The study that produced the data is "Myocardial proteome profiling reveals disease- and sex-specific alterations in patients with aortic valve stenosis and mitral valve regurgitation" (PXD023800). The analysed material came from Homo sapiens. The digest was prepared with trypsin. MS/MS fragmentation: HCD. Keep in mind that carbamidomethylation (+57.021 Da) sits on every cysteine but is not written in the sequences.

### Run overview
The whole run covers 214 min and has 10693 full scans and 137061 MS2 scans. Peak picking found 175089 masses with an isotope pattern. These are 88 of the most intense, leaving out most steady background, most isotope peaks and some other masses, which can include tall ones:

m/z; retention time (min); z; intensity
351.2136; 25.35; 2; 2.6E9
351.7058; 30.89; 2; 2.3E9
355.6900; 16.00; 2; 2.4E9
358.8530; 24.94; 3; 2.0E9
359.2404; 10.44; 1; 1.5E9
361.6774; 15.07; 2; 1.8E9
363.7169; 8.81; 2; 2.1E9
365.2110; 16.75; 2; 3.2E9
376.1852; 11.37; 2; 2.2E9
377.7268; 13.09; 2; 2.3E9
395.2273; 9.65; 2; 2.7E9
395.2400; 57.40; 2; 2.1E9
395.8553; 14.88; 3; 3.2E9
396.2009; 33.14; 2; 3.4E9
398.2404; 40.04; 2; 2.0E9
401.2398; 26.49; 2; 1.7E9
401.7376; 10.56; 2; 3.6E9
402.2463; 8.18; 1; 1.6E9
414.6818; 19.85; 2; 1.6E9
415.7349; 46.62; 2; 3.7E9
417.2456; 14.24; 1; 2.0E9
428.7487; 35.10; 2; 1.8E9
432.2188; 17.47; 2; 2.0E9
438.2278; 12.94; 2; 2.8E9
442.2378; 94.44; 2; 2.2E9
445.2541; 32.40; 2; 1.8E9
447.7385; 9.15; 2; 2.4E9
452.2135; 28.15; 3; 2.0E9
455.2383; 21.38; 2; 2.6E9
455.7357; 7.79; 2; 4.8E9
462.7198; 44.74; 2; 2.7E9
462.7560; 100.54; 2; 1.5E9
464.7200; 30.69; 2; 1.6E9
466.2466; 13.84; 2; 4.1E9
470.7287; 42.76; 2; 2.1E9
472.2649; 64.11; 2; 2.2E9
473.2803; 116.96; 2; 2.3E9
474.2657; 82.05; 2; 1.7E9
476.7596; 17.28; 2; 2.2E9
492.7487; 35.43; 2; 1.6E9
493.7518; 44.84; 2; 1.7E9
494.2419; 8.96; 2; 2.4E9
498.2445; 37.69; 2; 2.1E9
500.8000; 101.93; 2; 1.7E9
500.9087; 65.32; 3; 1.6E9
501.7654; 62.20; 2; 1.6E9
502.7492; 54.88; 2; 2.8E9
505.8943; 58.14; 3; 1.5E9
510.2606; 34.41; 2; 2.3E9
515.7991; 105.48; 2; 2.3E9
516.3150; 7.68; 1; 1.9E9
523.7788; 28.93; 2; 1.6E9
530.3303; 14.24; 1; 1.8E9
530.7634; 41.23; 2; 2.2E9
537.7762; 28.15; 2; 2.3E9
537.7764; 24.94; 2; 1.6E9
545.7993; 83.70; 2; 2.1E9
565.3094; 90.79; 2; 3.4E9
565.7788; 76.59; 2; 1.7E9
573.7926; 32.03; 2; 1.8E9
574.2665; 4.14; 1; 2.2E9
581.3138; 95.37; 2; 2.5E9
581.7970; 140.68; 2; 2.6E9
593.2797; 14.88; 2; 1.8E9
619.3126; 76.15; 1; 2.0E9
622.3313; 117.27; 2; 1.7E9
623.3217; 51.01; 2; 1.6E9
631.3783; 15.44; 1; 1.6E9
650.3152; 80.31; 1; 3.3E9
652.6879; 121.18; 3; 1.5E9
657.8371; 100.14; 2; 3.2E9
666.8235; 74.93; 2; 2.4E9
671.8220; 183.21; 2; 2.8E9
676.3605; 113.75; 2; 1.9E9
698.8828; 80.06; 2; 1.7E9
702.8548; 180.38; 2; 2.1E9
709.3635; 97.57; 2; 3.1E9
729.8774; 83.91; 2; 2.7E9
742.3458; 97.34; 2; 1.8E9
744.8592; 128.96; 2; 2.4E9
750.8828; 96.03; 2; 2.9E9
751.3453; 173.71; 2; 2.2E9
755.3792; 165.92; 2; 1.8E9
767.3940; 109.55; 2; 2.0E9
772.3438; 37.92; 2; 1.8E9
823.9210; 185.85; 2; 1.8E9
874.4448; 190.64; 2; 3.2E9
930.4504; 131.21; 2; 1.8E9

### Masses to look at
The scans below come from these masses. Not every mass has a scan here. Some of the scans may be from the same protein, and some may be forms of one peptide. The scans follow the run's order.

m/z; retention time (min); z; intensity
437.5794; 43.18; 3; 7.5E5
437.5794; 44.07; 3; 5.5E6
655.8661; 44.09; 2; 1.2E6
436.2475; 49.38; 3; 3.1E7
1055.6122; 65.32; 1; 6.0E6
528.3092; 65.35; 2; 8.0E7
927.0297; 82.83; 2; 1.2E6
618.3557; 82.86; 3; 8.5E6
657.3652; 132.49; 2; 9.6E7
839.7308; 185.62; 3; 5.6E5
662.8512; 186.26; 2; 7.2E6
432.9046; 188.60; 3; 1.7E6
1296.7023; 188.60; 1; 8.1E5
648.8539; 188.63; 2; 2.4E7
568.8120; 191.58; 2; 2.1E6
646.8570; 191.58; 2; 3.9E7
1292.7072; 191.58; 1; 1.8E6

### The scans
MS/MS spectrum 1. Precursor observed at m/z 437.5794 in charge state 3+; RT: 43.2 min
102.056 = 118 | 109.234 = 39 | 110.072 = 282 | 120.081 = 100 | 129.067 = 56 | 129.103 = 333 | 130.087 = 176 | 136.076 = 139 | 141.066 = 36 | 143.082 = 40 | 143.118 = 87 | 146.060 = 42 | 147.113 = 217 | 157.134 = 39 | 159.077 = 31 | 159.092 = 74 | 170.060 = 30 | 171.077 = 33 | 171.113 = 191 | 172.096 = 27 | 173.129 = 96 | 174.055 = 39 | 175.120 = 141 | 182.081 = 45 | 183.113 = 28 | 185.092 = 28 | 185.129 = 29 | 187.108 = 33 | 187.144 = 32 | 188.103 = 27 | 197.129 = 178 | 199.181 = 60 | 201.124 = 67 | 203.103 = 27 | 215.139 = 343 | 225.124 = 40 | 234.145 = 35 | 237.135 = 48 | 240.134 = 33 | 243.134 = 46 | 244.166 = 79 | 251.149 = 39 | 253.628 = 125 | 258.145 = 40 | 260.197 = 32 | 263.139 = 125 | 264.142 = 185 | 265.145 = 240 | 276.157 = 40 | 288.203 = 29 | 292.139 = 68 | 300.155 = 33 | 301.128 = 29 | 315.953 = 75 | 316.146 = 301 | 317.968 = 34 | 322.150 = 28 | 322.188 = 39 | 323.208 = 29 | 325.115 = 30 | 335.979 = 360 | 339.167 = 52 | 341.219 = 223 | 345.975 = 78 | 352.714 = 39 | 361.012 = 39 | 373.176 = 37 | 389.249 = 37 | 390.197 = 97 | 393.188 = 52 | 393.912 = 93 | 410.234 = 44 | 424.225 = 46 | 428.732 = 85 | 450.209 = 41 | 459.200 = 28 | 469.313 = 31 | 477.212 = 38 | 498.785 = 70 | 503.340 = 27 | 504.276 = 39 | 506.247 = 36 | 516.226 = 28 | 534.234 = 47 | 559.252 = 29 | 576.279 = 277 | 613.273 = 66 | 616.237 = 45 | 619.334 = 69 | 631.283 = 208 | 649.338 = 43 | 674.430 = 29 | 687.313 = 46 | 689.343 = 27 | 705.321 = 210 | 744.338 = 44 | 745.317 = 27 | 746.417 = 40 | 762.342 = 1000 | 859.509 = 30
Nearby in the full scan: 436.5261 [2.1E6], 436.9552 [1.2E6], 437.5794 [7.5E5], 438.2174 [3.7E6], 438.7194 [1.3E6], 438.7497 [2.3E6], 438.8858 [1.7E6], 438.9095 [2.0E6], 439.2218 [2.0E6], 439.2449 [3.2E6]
Assigned peaks:
y1 +K: 147.113
y2 +P: 244.166
y3 +P: 341.219
y3 2+: 171.113
y4 +K: 469.313
y6 +SW[Trp->Kynurenin]: 746.417
y7 +L: 859.509
y8 2+ +H: 498.785
y1-H2O: 129.103
y1-NH3: 130.087
y3-H2O: 323.208
a2: 188.103
Imm-H: 110.072
Imm-W: 159.092
Call: NTVHLSW[Trp->Kynurenin]KPPK
Probability correct: 0.75
From: Titin (TTN, Q8WZ42), if the peptide is right

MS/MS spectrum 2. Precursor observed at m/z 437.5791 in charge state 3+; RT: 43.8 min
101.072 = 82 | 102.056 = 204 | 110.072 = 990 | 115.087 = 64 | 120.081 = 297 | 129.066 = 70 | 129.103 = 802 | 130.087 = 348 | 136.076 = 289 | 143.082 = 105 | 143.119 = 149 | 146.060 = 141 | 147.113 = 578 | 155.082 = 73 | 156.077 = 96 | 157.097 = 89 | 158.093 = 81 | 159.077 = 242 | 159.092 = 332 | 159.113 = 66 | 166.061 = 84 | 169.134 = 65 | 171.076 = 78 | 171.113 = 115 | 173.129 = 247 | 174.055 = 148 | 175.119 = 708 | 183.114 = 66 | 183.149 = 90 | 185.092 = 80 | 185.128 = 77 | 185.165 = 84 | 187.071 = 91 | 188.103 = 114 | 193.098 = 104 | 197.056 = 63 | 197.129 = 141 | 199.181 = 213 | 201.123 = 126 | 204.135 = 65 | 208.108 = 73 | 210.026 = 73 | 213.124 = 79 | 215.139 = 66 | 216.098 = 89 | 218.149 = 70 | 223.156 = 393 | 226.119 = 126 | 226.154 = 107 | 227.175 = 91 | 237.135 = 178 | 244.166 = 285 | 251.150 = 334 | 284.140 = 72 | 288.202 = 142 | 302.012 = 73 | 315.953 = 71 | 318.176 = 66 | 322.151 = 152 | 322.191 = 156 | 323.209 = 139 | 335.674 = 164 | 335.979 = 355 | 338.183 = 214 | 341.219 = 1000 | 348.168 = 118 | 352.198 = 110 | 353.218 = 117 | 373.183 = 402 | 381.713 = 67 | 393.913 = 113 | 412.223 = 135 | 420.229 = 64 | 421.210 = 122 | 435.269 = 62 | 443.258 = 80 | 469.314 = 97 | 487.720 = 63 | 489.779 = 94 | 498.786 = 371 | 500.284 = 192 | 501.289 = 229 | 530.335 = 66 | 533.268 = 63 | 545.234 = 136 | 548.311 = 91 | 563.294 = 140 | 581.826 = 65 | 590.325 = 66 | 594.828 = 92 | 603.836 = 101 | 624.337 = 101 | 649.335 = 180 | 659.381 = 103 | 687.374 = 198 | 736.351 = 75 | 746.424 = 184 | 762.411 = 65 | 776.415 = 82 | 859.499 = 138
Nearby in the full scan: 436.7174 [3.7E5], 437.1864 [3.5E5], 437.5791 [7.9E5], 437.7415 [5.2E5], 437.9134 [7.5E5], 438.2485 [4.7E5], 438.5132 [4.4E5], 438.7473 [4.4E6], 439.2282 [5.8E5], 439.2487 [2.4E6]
Assigned peaks:
y1 +K: 147.113
y2 +P: 244.166
y3 +P: 341.219
y3 2+: 171.113
y4 +K: 469.314
y5 +W[Trp->Kynurenin]: 659.381
y6 +S: 746.424
y7 +L: 859.499
y8 2+ +H: 498.786
b2 +NT: 216.098
y1-H2O: 129.103
y1-NH3: 130.087
y2-H2O: 226.154
y3-H2O: 323.209
y8-H2O 2+: 489.779
y10-NH3 2+: 590.325
a2: 188.103
int. TVH: 338.183
Imm-H: 110.072
Imm-W: 159.092
Call: NTVHLSW[Trp->Kynurenin]KPPK
Probability correct: 0.90
From: Titin (TTN, Q8WZ42)

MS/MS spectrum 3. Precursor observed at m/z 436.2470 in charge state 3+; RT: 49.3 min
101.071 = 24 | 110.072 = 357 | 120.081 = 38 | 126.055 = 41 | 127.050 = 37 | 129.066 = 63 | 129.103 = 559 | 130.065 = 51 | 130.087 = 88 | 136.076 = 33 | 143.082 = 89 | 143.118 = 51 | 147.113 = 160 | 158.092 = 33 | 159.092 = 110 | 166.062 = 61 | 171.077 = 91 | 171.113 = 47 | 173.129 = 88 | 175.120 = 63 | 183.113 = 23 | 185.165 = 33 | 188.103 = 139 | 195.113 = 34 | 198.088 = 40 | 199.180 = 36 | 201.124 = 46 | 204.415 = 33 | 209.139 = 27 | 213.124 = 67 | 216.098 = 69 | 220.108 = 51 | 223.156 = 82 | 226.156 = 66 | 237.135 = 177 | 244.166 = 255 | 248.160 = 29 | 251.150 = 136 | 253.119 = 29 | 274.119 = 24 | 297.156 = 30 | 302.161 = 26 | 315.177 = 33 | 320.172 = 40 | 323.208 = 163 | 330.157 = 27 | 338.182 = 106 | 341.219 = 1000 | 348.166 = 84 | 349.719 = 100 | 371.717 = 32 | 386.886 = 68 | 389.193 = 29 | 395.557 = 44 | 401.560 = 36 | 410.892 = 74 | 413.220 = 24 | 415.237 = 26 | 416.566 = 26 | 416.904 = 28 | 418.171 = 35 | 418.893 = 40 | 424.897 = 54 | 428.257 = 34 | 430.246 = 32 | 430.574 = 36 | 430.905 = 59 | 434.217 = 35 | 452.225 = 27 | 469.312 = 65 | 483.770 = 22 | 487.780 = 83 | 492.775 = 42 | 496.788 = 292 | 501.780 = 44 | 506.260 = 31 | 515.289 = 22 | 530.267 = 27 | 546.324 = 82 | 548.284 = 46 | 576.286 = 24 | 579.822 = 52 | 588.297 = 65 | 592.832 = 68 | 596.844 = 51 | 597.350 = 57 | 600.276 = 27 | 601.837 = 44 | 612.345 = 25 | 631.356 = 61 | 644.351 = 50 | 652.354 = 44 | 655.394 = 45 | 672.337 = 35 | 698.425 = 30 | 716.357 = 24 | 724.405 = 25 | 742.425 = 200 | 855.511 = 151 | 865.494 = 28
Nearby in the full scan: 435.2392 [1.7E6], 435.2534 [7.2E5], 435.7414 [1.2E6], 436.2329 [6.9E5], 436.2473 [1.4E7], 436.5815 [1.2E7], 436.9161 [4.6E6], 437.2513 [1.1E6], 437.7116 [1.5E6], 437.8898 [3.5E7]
Compared with scan 2, the neutral mass is about 4.00 Da lighter. The peaks in common include that scan's b2, y1, y2, y3, y3 2+ and y4. Shifted by that mass, divided by the ion's charge: that scan's y5 to 655.394, y6 to 742.425, y7 to 855.511, y8 2+ to 496.788.
Assigned peaks:
y1 +K: 147.113
y2 +P: 244.166
y3 +P: 341.219
y3 2+: 171.113
y4 +K: 469.312
y5 +W: 655.394
y6 +S: 742.425
y6 2+: 371.717
y7 +L: 855.511
y7 2+: 428.257
y8 2+ +H: 496.788
y9 2+ +V: 546.324
y10 2+ +T: 596.844
b2 +NT: 216.098
b4 +VH: 452.225
y1-H2O: 129.103
y1-NH3: 130.087
y2-H2O: 226.156
y3-H2O: 323.208
y8-H2O 2+: 487.780
b2-H2O: 198.088
b3-H2O: 297.156
b4-H2O: 434.217
b5-NH3: 548.284
a2: 188.103
parent-H2O 3+: 430.246
parent-NH3 3+: 430.574
int. TV-CO: 173.129
int. TV-H2O: 183.113
int. PP: 195.113
int. TV: 201.124
int. VH-CO: 209.139
int. HL-CO: 223.156
int. VH: 237.135
int. HL: 251.150
int. SW: 274.119
int. TVH-H2O: 320.172
int. TVH: 338.182
Imm-H: 110.072
Imm-W: 159.092
y10 2+ isotope: 597.350
Call: NTVHLSWKPPK
Probability correct: 0.99
From: Titin (TTN, Q8WZ42)

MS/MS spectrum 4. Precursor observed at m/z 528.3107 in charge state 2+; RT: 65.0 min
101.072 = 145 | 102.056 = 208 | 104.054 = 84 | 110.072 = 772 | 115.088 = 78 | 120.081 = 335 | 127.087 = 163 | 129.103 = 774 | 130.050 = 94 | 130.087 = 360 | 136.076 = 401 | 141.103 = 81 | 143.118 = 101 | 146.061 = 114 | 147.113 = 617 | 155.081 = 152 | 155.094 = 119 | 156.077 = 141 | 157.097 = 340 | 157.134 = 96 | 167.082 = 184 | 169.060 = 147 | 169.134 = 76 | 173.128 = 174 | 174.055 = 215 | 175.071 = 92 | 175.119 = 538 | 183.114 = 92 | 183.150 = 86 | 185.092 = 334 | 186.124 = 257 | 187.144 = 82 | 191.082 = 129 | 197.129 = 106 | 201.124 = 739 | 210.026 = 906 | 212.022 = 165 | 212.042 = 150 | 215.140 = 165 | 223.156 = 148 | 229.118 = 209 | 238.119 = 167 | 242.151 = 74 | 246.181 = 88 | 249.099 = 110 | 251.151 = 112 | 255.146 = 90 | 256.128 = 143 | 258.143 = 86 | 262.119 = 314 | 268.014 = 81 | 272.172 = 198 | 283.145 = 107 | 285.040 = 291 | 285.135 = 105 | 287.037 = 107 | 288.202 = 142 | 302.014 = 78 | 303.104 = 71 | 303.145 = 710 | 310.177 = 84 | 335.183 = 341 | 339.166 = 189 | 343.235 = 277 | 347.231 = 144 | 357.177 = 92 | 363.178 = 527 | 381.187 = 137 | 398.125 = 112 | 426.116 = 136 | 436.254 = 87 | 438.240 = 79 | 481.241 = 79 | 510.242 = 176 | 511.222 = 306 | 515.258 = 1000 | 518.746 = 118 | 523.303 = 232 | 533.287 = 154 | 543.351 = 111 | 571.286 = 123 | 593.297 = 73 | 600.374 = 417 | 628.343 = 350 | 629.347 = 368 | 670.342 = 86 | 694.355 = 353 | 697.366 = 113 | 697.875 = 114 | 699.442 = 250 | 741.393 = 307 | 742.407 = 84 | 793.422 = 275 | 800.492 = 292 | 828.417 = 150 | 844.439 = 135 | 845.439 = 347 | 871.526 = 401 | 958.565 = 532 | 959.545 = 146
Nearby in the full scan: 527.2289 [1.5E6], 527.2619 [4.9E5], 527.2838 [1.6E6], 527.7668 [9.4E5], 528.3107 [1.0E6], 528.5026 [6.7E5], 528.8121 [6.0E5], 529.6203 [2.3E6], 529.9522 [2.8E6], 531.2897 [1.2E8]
Assigned peaks:
y1 +K: 147.113
y2 +V: 246.181
y3 +T: 347.231
y5 +PV: 543.351
y6 +G: 600.374
y7 +V: 699.442
y8 +T: 800.492
y9 +A: 871.526
y10 +S: 958.565
b2 +PS: 185.092
b3 +A: 256.128
b4 +T: 357.177
y1-H2O: 129.103
y1-NH3: 130.087
b2-H2O: 167.082
b3-H2O: 238.119
b4-H2O: 339.166
b5-H2O: 438.240
a2: 157.097
Call: PSATVGPVTVK
Probability correct: 0.99
From: Titin (TTN, Q8WZ42)

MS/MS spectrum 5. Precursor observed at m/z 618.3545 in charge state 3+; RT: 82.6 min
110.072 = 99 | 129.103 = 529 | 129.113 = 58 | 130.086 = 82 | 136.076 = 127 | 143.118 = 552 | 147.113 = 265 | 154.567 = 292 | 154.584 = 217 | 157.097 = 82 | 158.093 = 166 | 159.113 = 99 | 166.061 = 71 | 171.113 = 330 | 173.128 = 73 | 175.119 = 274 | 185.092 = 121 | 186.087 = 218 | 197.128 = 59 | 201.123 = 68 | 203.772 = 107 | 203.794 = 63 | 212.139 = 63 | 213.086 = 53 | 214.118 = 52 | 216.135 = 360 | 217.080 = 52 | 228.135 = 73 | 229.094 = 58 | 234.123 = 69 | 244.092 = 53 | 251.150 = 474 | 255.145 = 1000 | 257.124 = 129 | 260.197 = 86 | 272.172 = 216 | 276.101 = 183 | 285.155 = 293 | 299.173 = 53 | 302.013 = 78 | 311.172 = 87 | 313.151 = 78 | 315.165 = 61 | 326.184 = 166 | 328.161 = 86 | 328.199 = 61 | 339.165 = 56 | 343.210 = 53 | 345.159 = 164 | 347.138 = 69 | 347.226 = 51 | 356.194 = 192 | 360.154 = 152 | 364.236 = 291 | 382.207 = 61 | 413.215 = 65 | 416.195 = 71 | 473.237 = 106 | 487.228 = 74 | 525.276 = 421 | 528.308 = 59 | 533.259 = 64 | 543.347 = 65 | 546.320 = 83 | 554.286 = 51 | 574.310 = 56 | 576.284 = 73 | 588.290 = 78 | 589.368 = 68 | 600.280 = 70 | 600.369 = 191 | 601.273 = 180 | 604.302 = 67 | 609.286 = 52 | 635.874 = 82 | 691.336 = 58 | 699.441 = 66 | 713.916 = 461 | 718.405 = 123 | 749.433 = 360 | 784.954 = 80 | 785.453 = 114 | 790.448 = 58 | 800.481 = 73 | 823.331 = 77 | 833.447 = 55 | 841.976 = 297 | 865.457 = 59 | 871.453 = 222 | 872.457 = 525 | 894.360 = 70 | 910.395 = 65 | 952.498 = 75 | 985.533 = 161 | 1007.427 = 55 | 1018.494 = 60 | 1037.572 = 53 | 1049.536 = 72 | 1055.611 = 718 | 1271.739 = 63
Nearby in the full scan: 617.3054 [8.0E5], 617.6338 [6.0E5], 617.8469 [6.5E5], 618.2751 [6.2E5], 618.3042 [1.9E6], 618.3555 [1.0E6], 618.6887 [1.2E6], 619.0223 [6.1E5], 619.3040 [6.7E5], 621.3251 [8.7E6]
Relative to scan 4, this peptide measures about 797.43 Da heavier. Recurring here: that scan's y1, y3, y5, y6, y7 and y8.
Assigned peaks:
y1 +K: 147.113
y3 +TV: 347.226
y5 +PV: 543.347
y6 +G: 600.369
y7 +V: 699.441
y8 +T: 800.481
y11 +PSA: 1055.611
y11 2+: 528.308
y13 2+ +SK: 635.874
y15 2+ +GV: 713.916
y16 2+ +A: 749.433
y17 2+ +A: 784.954
y18 2+ +N: 841.976
b2 +AV: 171.113
b3 +N: 285.155
b4 +A: 356.194
y1-H2O: 129.103
y1-NH3: 130.086
b4-NH3: 339.165
a2: 143.118
a4: 328.199
int. AGV: 228.135
int. NAA: 257.124
int. AAGV: 299.173
int. AGVS: 315.165
y17 2+ isotope: 785.453
Call: AVNAAGVSKPSATVGPVTVK
Probability correct: 0.99
From: Titin (TTN, Q8WZ42)

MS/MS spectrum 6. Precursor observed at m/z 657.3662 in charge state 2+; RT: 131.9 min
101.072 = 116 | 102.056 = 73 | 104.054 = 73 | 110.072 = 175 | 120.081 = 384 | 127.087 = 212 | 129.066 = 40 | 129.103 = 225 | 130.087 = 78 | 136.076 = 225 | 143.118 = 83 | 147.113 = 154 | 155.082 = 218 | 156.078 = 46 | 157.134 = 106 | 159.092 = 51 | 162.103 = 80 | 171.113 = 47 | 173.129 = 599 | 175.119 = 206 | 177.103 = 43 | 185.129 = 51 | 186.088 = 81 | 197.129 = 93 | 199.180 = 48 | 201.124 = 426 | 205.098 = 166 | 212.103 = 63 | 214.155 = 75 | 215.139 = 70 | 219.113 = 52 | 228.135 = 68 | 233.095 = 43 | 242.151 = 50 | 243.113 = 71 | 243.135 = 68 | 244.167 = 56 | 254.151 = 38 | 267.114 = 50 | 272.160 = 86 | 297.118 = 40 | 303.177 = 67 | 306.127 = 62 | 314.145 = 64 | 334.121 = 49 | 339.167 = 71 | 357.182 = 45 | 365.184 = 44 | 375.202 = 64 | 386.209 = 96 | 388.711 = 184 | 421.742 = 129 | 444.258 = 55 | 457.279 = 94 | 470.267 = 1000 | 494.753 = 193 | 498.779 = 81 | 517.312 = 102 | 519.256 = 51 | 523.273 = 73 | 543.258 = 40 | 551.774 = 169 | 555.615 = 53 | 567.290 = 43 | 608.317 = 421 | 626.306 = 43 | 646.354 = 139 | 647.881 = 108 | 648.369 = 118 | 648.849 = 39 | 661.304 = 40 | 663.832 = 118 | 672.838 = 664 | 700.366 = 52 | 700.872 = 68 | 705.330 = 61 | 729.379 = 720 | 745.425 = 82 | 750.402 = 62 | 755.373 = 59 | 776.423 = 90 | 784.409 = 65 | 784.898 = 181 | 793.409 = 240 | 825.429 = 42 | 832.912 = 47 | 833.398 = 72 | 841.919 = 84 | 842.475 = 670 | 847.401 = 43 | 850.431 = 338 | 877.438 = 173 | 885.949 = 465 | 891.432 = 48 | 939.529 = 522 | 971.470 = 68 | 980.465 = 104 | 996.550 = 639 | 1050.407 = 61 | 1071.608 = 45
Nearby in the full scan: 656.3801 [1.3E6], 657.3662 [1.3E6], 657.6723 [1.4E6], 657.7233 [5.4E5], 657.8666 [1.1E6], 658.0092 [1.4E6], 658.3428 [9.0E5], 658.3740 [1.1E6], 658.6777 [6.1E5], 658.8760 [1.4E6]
Assigned peaks:
y1 +R: 175.119
y2 +Q: 303.177
y4 +TI: 517.312
y5 +E: 646.354
y6 +V: 745.425
y7 +P: 842.475
y7 2+: 421.742
y8 +P: 939.529
y8 2+: 470.267
y9 +G: 996.550
y9 2+: 498.779
b2 +FG: 205.098
b4 +IG: 375.202
a2: 177.103
parent-NH3 2+: 648.849
int. GIG: 228.135
Imm-Q: 101.072
Imm-E: 102.056
Imm-F: 120.081
Call: FGIGPPVETIQR
Probability correct: 0.99
From: Titin (TTN, Q8WZ42)

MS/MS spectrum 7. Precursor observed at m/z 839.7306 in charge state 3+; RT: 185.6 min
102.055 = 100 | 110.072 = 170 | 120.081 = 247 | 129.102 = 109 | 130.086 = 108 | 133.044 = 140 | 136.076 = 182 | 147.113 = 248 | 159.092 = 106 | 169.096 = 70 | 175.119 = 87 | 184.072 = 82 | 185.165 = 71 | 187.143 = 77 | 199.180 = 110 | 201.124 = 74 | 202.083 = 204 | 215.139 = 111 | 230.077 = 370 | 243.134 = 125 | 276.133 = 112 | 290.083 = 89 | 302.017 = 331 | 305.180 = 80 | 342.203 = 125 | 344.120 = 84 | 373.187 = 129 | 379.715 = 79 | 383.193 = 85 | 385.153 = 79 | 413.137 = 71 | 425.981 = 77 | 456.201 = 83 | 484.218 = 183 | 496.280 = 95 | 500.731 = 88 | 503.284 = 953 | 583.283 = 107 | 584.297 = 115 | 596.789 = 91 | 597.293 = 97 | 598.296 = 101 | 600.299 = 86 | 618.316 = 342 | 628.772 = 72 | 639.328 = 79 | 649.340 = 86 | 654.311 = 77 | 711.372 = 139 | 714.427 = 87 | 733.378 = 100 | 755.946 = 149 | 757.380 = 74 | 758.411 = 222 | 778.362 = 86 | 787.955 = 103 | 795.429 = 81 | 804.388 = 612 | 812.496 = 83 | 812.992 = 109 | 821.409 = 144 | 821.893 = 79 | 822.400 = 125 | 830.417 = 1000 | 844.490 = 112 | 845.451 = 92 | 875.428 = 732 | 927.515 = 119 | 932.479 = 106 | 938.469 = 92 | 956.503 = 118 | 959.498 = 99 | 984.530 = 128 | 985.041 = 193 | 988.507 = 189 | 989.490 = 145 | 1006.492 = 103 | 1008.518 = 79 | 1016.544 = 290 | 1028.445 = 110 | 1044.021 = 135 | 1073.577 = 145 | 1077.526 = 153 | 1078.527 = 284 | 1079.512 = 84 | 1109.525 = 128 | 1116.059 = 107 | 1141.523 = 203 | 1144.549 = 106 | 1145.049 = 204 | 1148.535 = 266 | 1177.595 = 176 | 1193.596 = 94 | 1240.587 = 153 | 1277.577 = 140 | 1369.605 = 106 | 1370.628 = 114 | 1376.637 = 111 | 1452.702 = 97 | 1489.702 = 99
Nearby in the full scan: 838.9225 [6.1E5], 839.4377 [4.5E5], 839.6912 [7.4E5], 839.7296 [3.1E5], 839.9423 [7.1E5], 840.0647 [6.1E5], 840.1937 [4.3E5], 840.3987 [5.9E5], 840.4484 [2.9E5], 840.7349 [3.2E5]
Assigned peaks:
y1 +K: 147.113
y3 +GT: 305.180
y5 +PT: 503.284
y6 +D: 618.316
y7 +W: 804.388
y8 +A: 875.428
y9 +L: 988.507
y10 +C: 1148.535
y11 +E: 1277.577
y12 +V: 1376.637
y18 2+: 1044.021
y20 2+ +GS: 1116.059
y21 2+ +G: 1144.549
b2 +ND: 230.077
b4 +GG: 344.120
b10: 1028.445
b11 +I: 1141.523
b12 +V: 1240.587
b15 2+ +ECL: 821.893
y1-H2O: 129.102
y1-NH3: 130.086
y6-H2O: 600.299
y19-H2O 2+: 1078.527
b5-H2O: 413.137
a2: 202.083
int. IVE: 342.203
int. PVTHY: 598.296
Imm-E: 102.055
Imm-H: 110.072
Imm-C(cam): 133.044
Imm-Y: 136.076
Imm-W: 159.092
b15 2+ isotope: 822.400
y21 2+ isotope: 1145.049
Call: NDGGSPVTHYIVECLAWDPTGTK
Probability correct: 0.99
From: Titin (TTN, Q8WZ42)

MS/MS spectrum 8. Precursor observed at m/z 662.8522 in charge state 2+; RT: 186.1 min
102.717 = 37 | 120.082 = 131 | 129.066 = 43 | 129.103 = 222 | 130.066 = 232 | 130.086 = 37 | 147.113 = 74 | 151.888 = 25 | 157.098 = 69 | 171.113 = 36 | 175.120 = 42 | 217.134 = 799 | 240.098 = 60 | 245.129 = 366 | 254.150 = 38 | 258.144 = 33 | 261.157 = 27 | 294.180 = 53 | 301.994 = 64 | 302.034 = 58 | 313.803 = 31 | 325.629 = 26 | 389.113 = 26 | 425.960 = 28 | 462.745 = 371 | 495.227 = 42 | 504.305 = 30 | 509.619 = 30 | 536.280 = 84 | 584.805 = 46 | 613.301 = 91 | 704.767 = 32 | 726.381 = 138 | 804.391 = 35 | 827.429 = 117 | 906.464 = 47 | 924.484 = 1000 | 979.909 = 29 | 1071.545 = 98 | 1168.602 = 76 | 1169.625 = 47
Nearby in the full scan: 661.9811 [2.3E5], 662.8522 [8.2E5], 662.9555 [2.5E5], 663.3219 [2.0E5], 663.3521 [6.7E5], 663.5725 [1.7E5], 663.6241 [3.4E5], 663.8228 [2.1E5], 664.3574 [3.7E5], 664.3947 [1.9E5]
Assigned peaks:
y1 +K: 147.113
y2 +F: 294.180
y4 +TW[Dioxidation]: 613.301
y5 +L: 726.381
y6 +T: 827.429
y7 +P: 924.484
y7 2+: 462.745
y8 +F: 1071.545
y8 2+: 536.280
y9 +P: 1168.602
y9 2+: 584.805
b2 +GV: 157.098
b3 +P: 254.150
y1-NH3: 130.086
y3-NH3: 495.227
y7-H2O: 906.464
a2: 129.103
int. PF-CO: 217.134
int. PF: 245.129
Imm-F: 120.082
Call: GVPFPTLTW[Dioxidation]FK
Probability correct: 0.90
From: Titin (TTN, Q8WZ42)

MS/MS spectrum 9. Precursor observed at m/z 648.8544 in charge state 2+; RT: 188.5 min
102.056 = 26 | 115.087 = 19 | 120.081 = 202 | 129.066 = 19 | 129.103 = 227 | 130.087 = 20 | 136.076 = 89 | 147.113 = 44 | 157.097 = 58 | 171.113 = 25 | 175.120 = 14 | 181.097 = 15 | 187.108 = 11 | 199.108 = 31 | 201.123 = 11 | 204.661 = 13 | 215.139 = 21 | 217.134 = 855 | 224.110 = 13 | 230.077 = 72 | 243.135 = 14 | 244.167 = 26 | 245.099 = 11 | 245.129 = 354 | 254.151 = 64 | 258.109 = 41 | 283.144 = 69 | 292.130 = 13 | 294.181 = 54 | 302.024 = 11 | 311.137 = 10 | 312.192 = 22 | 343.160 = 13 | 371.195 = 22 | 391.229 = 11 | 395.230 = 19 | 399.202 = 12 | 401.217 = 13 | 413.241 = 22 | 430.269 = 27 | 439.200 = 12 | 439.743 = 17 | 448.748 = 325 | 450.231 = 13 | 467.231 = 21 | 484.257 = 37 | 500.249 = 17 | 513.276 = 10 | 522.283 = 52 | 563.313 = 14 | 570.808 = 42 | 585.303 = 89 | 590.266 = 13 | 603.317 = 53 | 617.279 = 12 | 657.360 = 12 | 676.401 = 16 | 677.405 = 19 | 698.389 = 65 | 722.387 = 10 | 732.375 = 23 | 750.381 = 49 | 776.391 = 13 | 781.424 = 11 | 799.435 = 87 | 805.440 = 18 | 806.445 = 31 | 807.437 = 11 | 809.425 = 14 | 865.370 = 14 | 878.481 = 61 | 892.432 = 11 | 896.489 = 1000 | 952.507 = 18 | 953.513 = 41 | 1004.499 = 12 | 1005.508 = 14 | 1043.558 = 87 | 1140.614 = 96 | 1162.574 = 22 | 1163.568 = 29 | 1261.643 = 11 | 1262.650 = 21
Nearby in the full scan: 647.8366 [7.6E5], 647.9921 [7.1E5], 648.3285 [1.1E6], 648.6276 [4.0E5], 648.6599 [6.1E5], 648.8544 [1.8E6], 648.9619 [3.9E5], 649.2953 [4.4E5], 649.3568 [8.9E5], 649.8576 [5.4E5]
Relative to scan 8, this peptide measures about 28.00 Da lighter. The peaks in common include scan 8's b2, b3, y1 and y2. Moved by the same mass, divided by the ion's charge: that scan's y4 to 585.303, y5 to 698.389, y6 to 799.435, y7 to 896.489, y7 2+ to 448.748.
Assigned peaks:
y1 +K: 147.113
y2 +F: 294.181
y3 +W[Trp->Kynurenin]: 484.257
y4 +T: 585.303
y5 +L: 698.389
y6 +T: 799.435
y7 +P: 896.489
y7 2+: 448.748
y8 +F: 1043.558
y8 2+: 522.283
y9 +P: 1140.614
y9 2+: 570.808
b2 +GV: 157.097
b3 +P: 254.151
b4 +F: 401.217
y1-NH3: 130.087
y3-NH3: 467.231
y6-H2O: 781.424
y7-H2O: 878.481
y7-H2O 2+: 439.743
y8-H2O 2+: 513.276
a2: 129.103
int. PT-CO: 171.113
int. PT-H2O: 181.097
int. PT: 199.108
int. TL: 215.139
int. PF-CO: 217.134
int. PF: 245.129
int. TW[Trp->Kynurenin]: 292.130
int. PTL: 312.192
int. PTLT: 413.241
int. TW[Trp->Kynurenin]F: 439.200
int. PTLTW[Trp->Kynurenin]: 603.317
int. PFPTLT: 657.360
int. PTLTW[Trp->Kynurenin]F: 750.381
Imm-F: 120.081
Call: GVPFPTLTW[Trp->Kynurenin]FK
Probability correct: 0.90
From: Titin (TTN, Q8WZ42)

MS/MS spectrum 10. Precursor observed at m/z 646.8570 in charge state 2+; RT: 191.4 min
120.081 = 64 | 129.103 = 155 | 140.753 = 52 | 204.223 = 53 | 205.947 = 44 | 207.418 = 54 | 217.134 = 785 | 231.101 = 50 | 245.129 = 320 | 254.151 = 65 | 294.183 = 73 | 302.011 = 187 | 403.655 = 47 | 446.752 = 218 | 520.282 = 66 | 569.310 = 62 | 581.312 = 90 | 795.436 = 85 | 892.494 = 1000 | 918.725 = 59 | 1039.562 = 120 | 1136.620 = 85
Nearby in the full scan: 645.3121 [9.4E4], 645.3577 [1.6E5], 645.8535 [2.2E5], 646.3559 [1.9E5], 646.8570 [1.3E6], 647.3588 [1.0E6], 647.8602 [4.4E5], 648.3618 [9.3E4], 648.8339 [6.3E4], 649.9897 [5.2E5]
Relative to scan 9, this peptide measures about 3.99 Da lighter. The peaks in common include scan 9's b3 and y2. Shifted by that mass, divided by the ion's charge: that scan's y4 to 581.312, y6 to 795.436, y7 to 892.494, y7 2+ to 446.752, y8 to 1039.562.
Assigned peaks:
y2 +FK: 294.183
y4 +TW: 581.312
y6 +TL: 795.436
y7 +P: 892.494
y7 2+: 446.752
y8 +F: 1039.562
y8 2+: 520.282
y9 +P: 1136.620
b3 +GVP: 254.151
a2: 129.103
int. PF-CO: 217.134
int. PF: 245.129
Imm-F: 120.081
Call: GVPFPTLTWFK
Probability correct: 0.99
From: Titin (TTN, Q8WZ42)

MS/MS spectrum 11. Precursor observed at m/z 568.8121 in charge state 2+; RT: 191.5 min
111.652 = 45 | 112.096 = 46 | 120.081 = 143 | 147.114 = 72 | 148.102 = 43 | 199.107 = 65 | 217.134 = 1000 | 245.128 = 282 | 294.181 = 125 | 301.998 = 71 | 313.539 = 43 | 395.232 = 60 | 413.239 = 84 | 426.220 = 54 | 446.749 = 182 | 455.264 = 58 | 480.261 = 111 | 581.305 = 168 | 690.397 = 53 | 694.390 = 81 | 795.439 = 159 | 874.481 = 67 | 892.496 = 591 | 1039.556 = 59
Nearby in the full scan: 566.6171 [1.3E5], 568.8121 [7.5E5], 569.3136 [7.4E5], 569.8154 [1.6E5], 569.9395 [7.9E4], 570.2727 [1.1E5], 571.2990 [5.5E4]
Compared with scan 10, this peptide measures about 156.09 Da lighter. The two peak together, so the shorter may have broken off the longer in the ion source. The peaks in common include that scan's y2, y4, y6, y7, y7 2+ and y8.
Assigned peaks:
y1 +K: 147.114
y2 +F: 294.181
y3 +W: 480.261
y4 +T: 581.305
y5 +L: 694.390
y6 +T: 795.439
y7 +P: 892.496
y7 2+: 446.749
y8 +F: 1039.556
b2 +PF: 245.128
y7-H2O: 874.481
a2: 217.134
int. PT: 199.107
int. PTLT: 413.239
Imm-F: 120.081
Call: PFPTLTWFK
Probability correct: 0.99
From: Titin (TTN, Q8WZ42)

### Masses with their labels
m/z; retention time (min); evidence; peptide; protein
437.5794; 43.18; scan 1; NTVHLSW[Trp->Kynurenin]KPPK (uncertain); TTN, if the peptide is right
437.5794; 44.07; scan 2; NTVHLSW[Trp->Kynurenin]KPPK; TTN
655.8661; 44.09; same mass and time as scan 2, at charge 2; NTVHLSW[Trp->Kynurenin]KPPK; TTN
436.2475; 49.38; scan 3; NTVHLSWKPPK; TTN
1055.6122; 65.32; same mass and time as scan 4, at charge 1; PSATVGPVTVK; TTN
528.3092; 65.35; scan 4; PSATVGPVTVK; TTN
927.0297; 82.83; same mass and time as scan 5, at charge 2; AVNAAGVSKPSATVGPVTVK; TTN
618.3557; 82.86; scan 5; AVNAAGVSKPSATVGPVTVK; TTN
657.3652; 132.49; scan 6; FGIGPPVETIQR; TTN
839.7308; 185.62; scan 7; NDGGSPVTHYIVECLAWDPTGTK; TTN
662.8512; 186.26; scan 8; GVPFPTLTW[Dioxidation]FK; TTN
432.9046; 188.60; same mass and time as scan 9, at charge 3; GVPFPTLTW[Trp->Kynurenin]FK; TTN
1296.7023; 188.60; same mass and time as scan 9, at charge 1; GVPFPTLTW[Trp->Kynurenin]FK; TTN
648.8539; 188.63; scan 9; GVPFPTLTW[Trp->Kynurenin]FK; TTN
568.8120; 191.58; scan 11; PFPTLTWFK; TTN
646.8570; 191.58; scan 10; GVPFPTLTWFK; TTN
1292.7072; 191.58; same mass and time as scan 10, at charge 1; GVPFPTLTWFK; TTN

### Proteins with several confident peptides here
- Scans 2, 3, 4, 5, 6, 7, 8, 9, 10 and 11: 7 peptides of Titin (TTN, Q8WZ42). These scans cover residues 16918-16929, 16953-16986, 17020-17039 and 17069-17079 of its 34350 residues. Scan 1 may belong here too.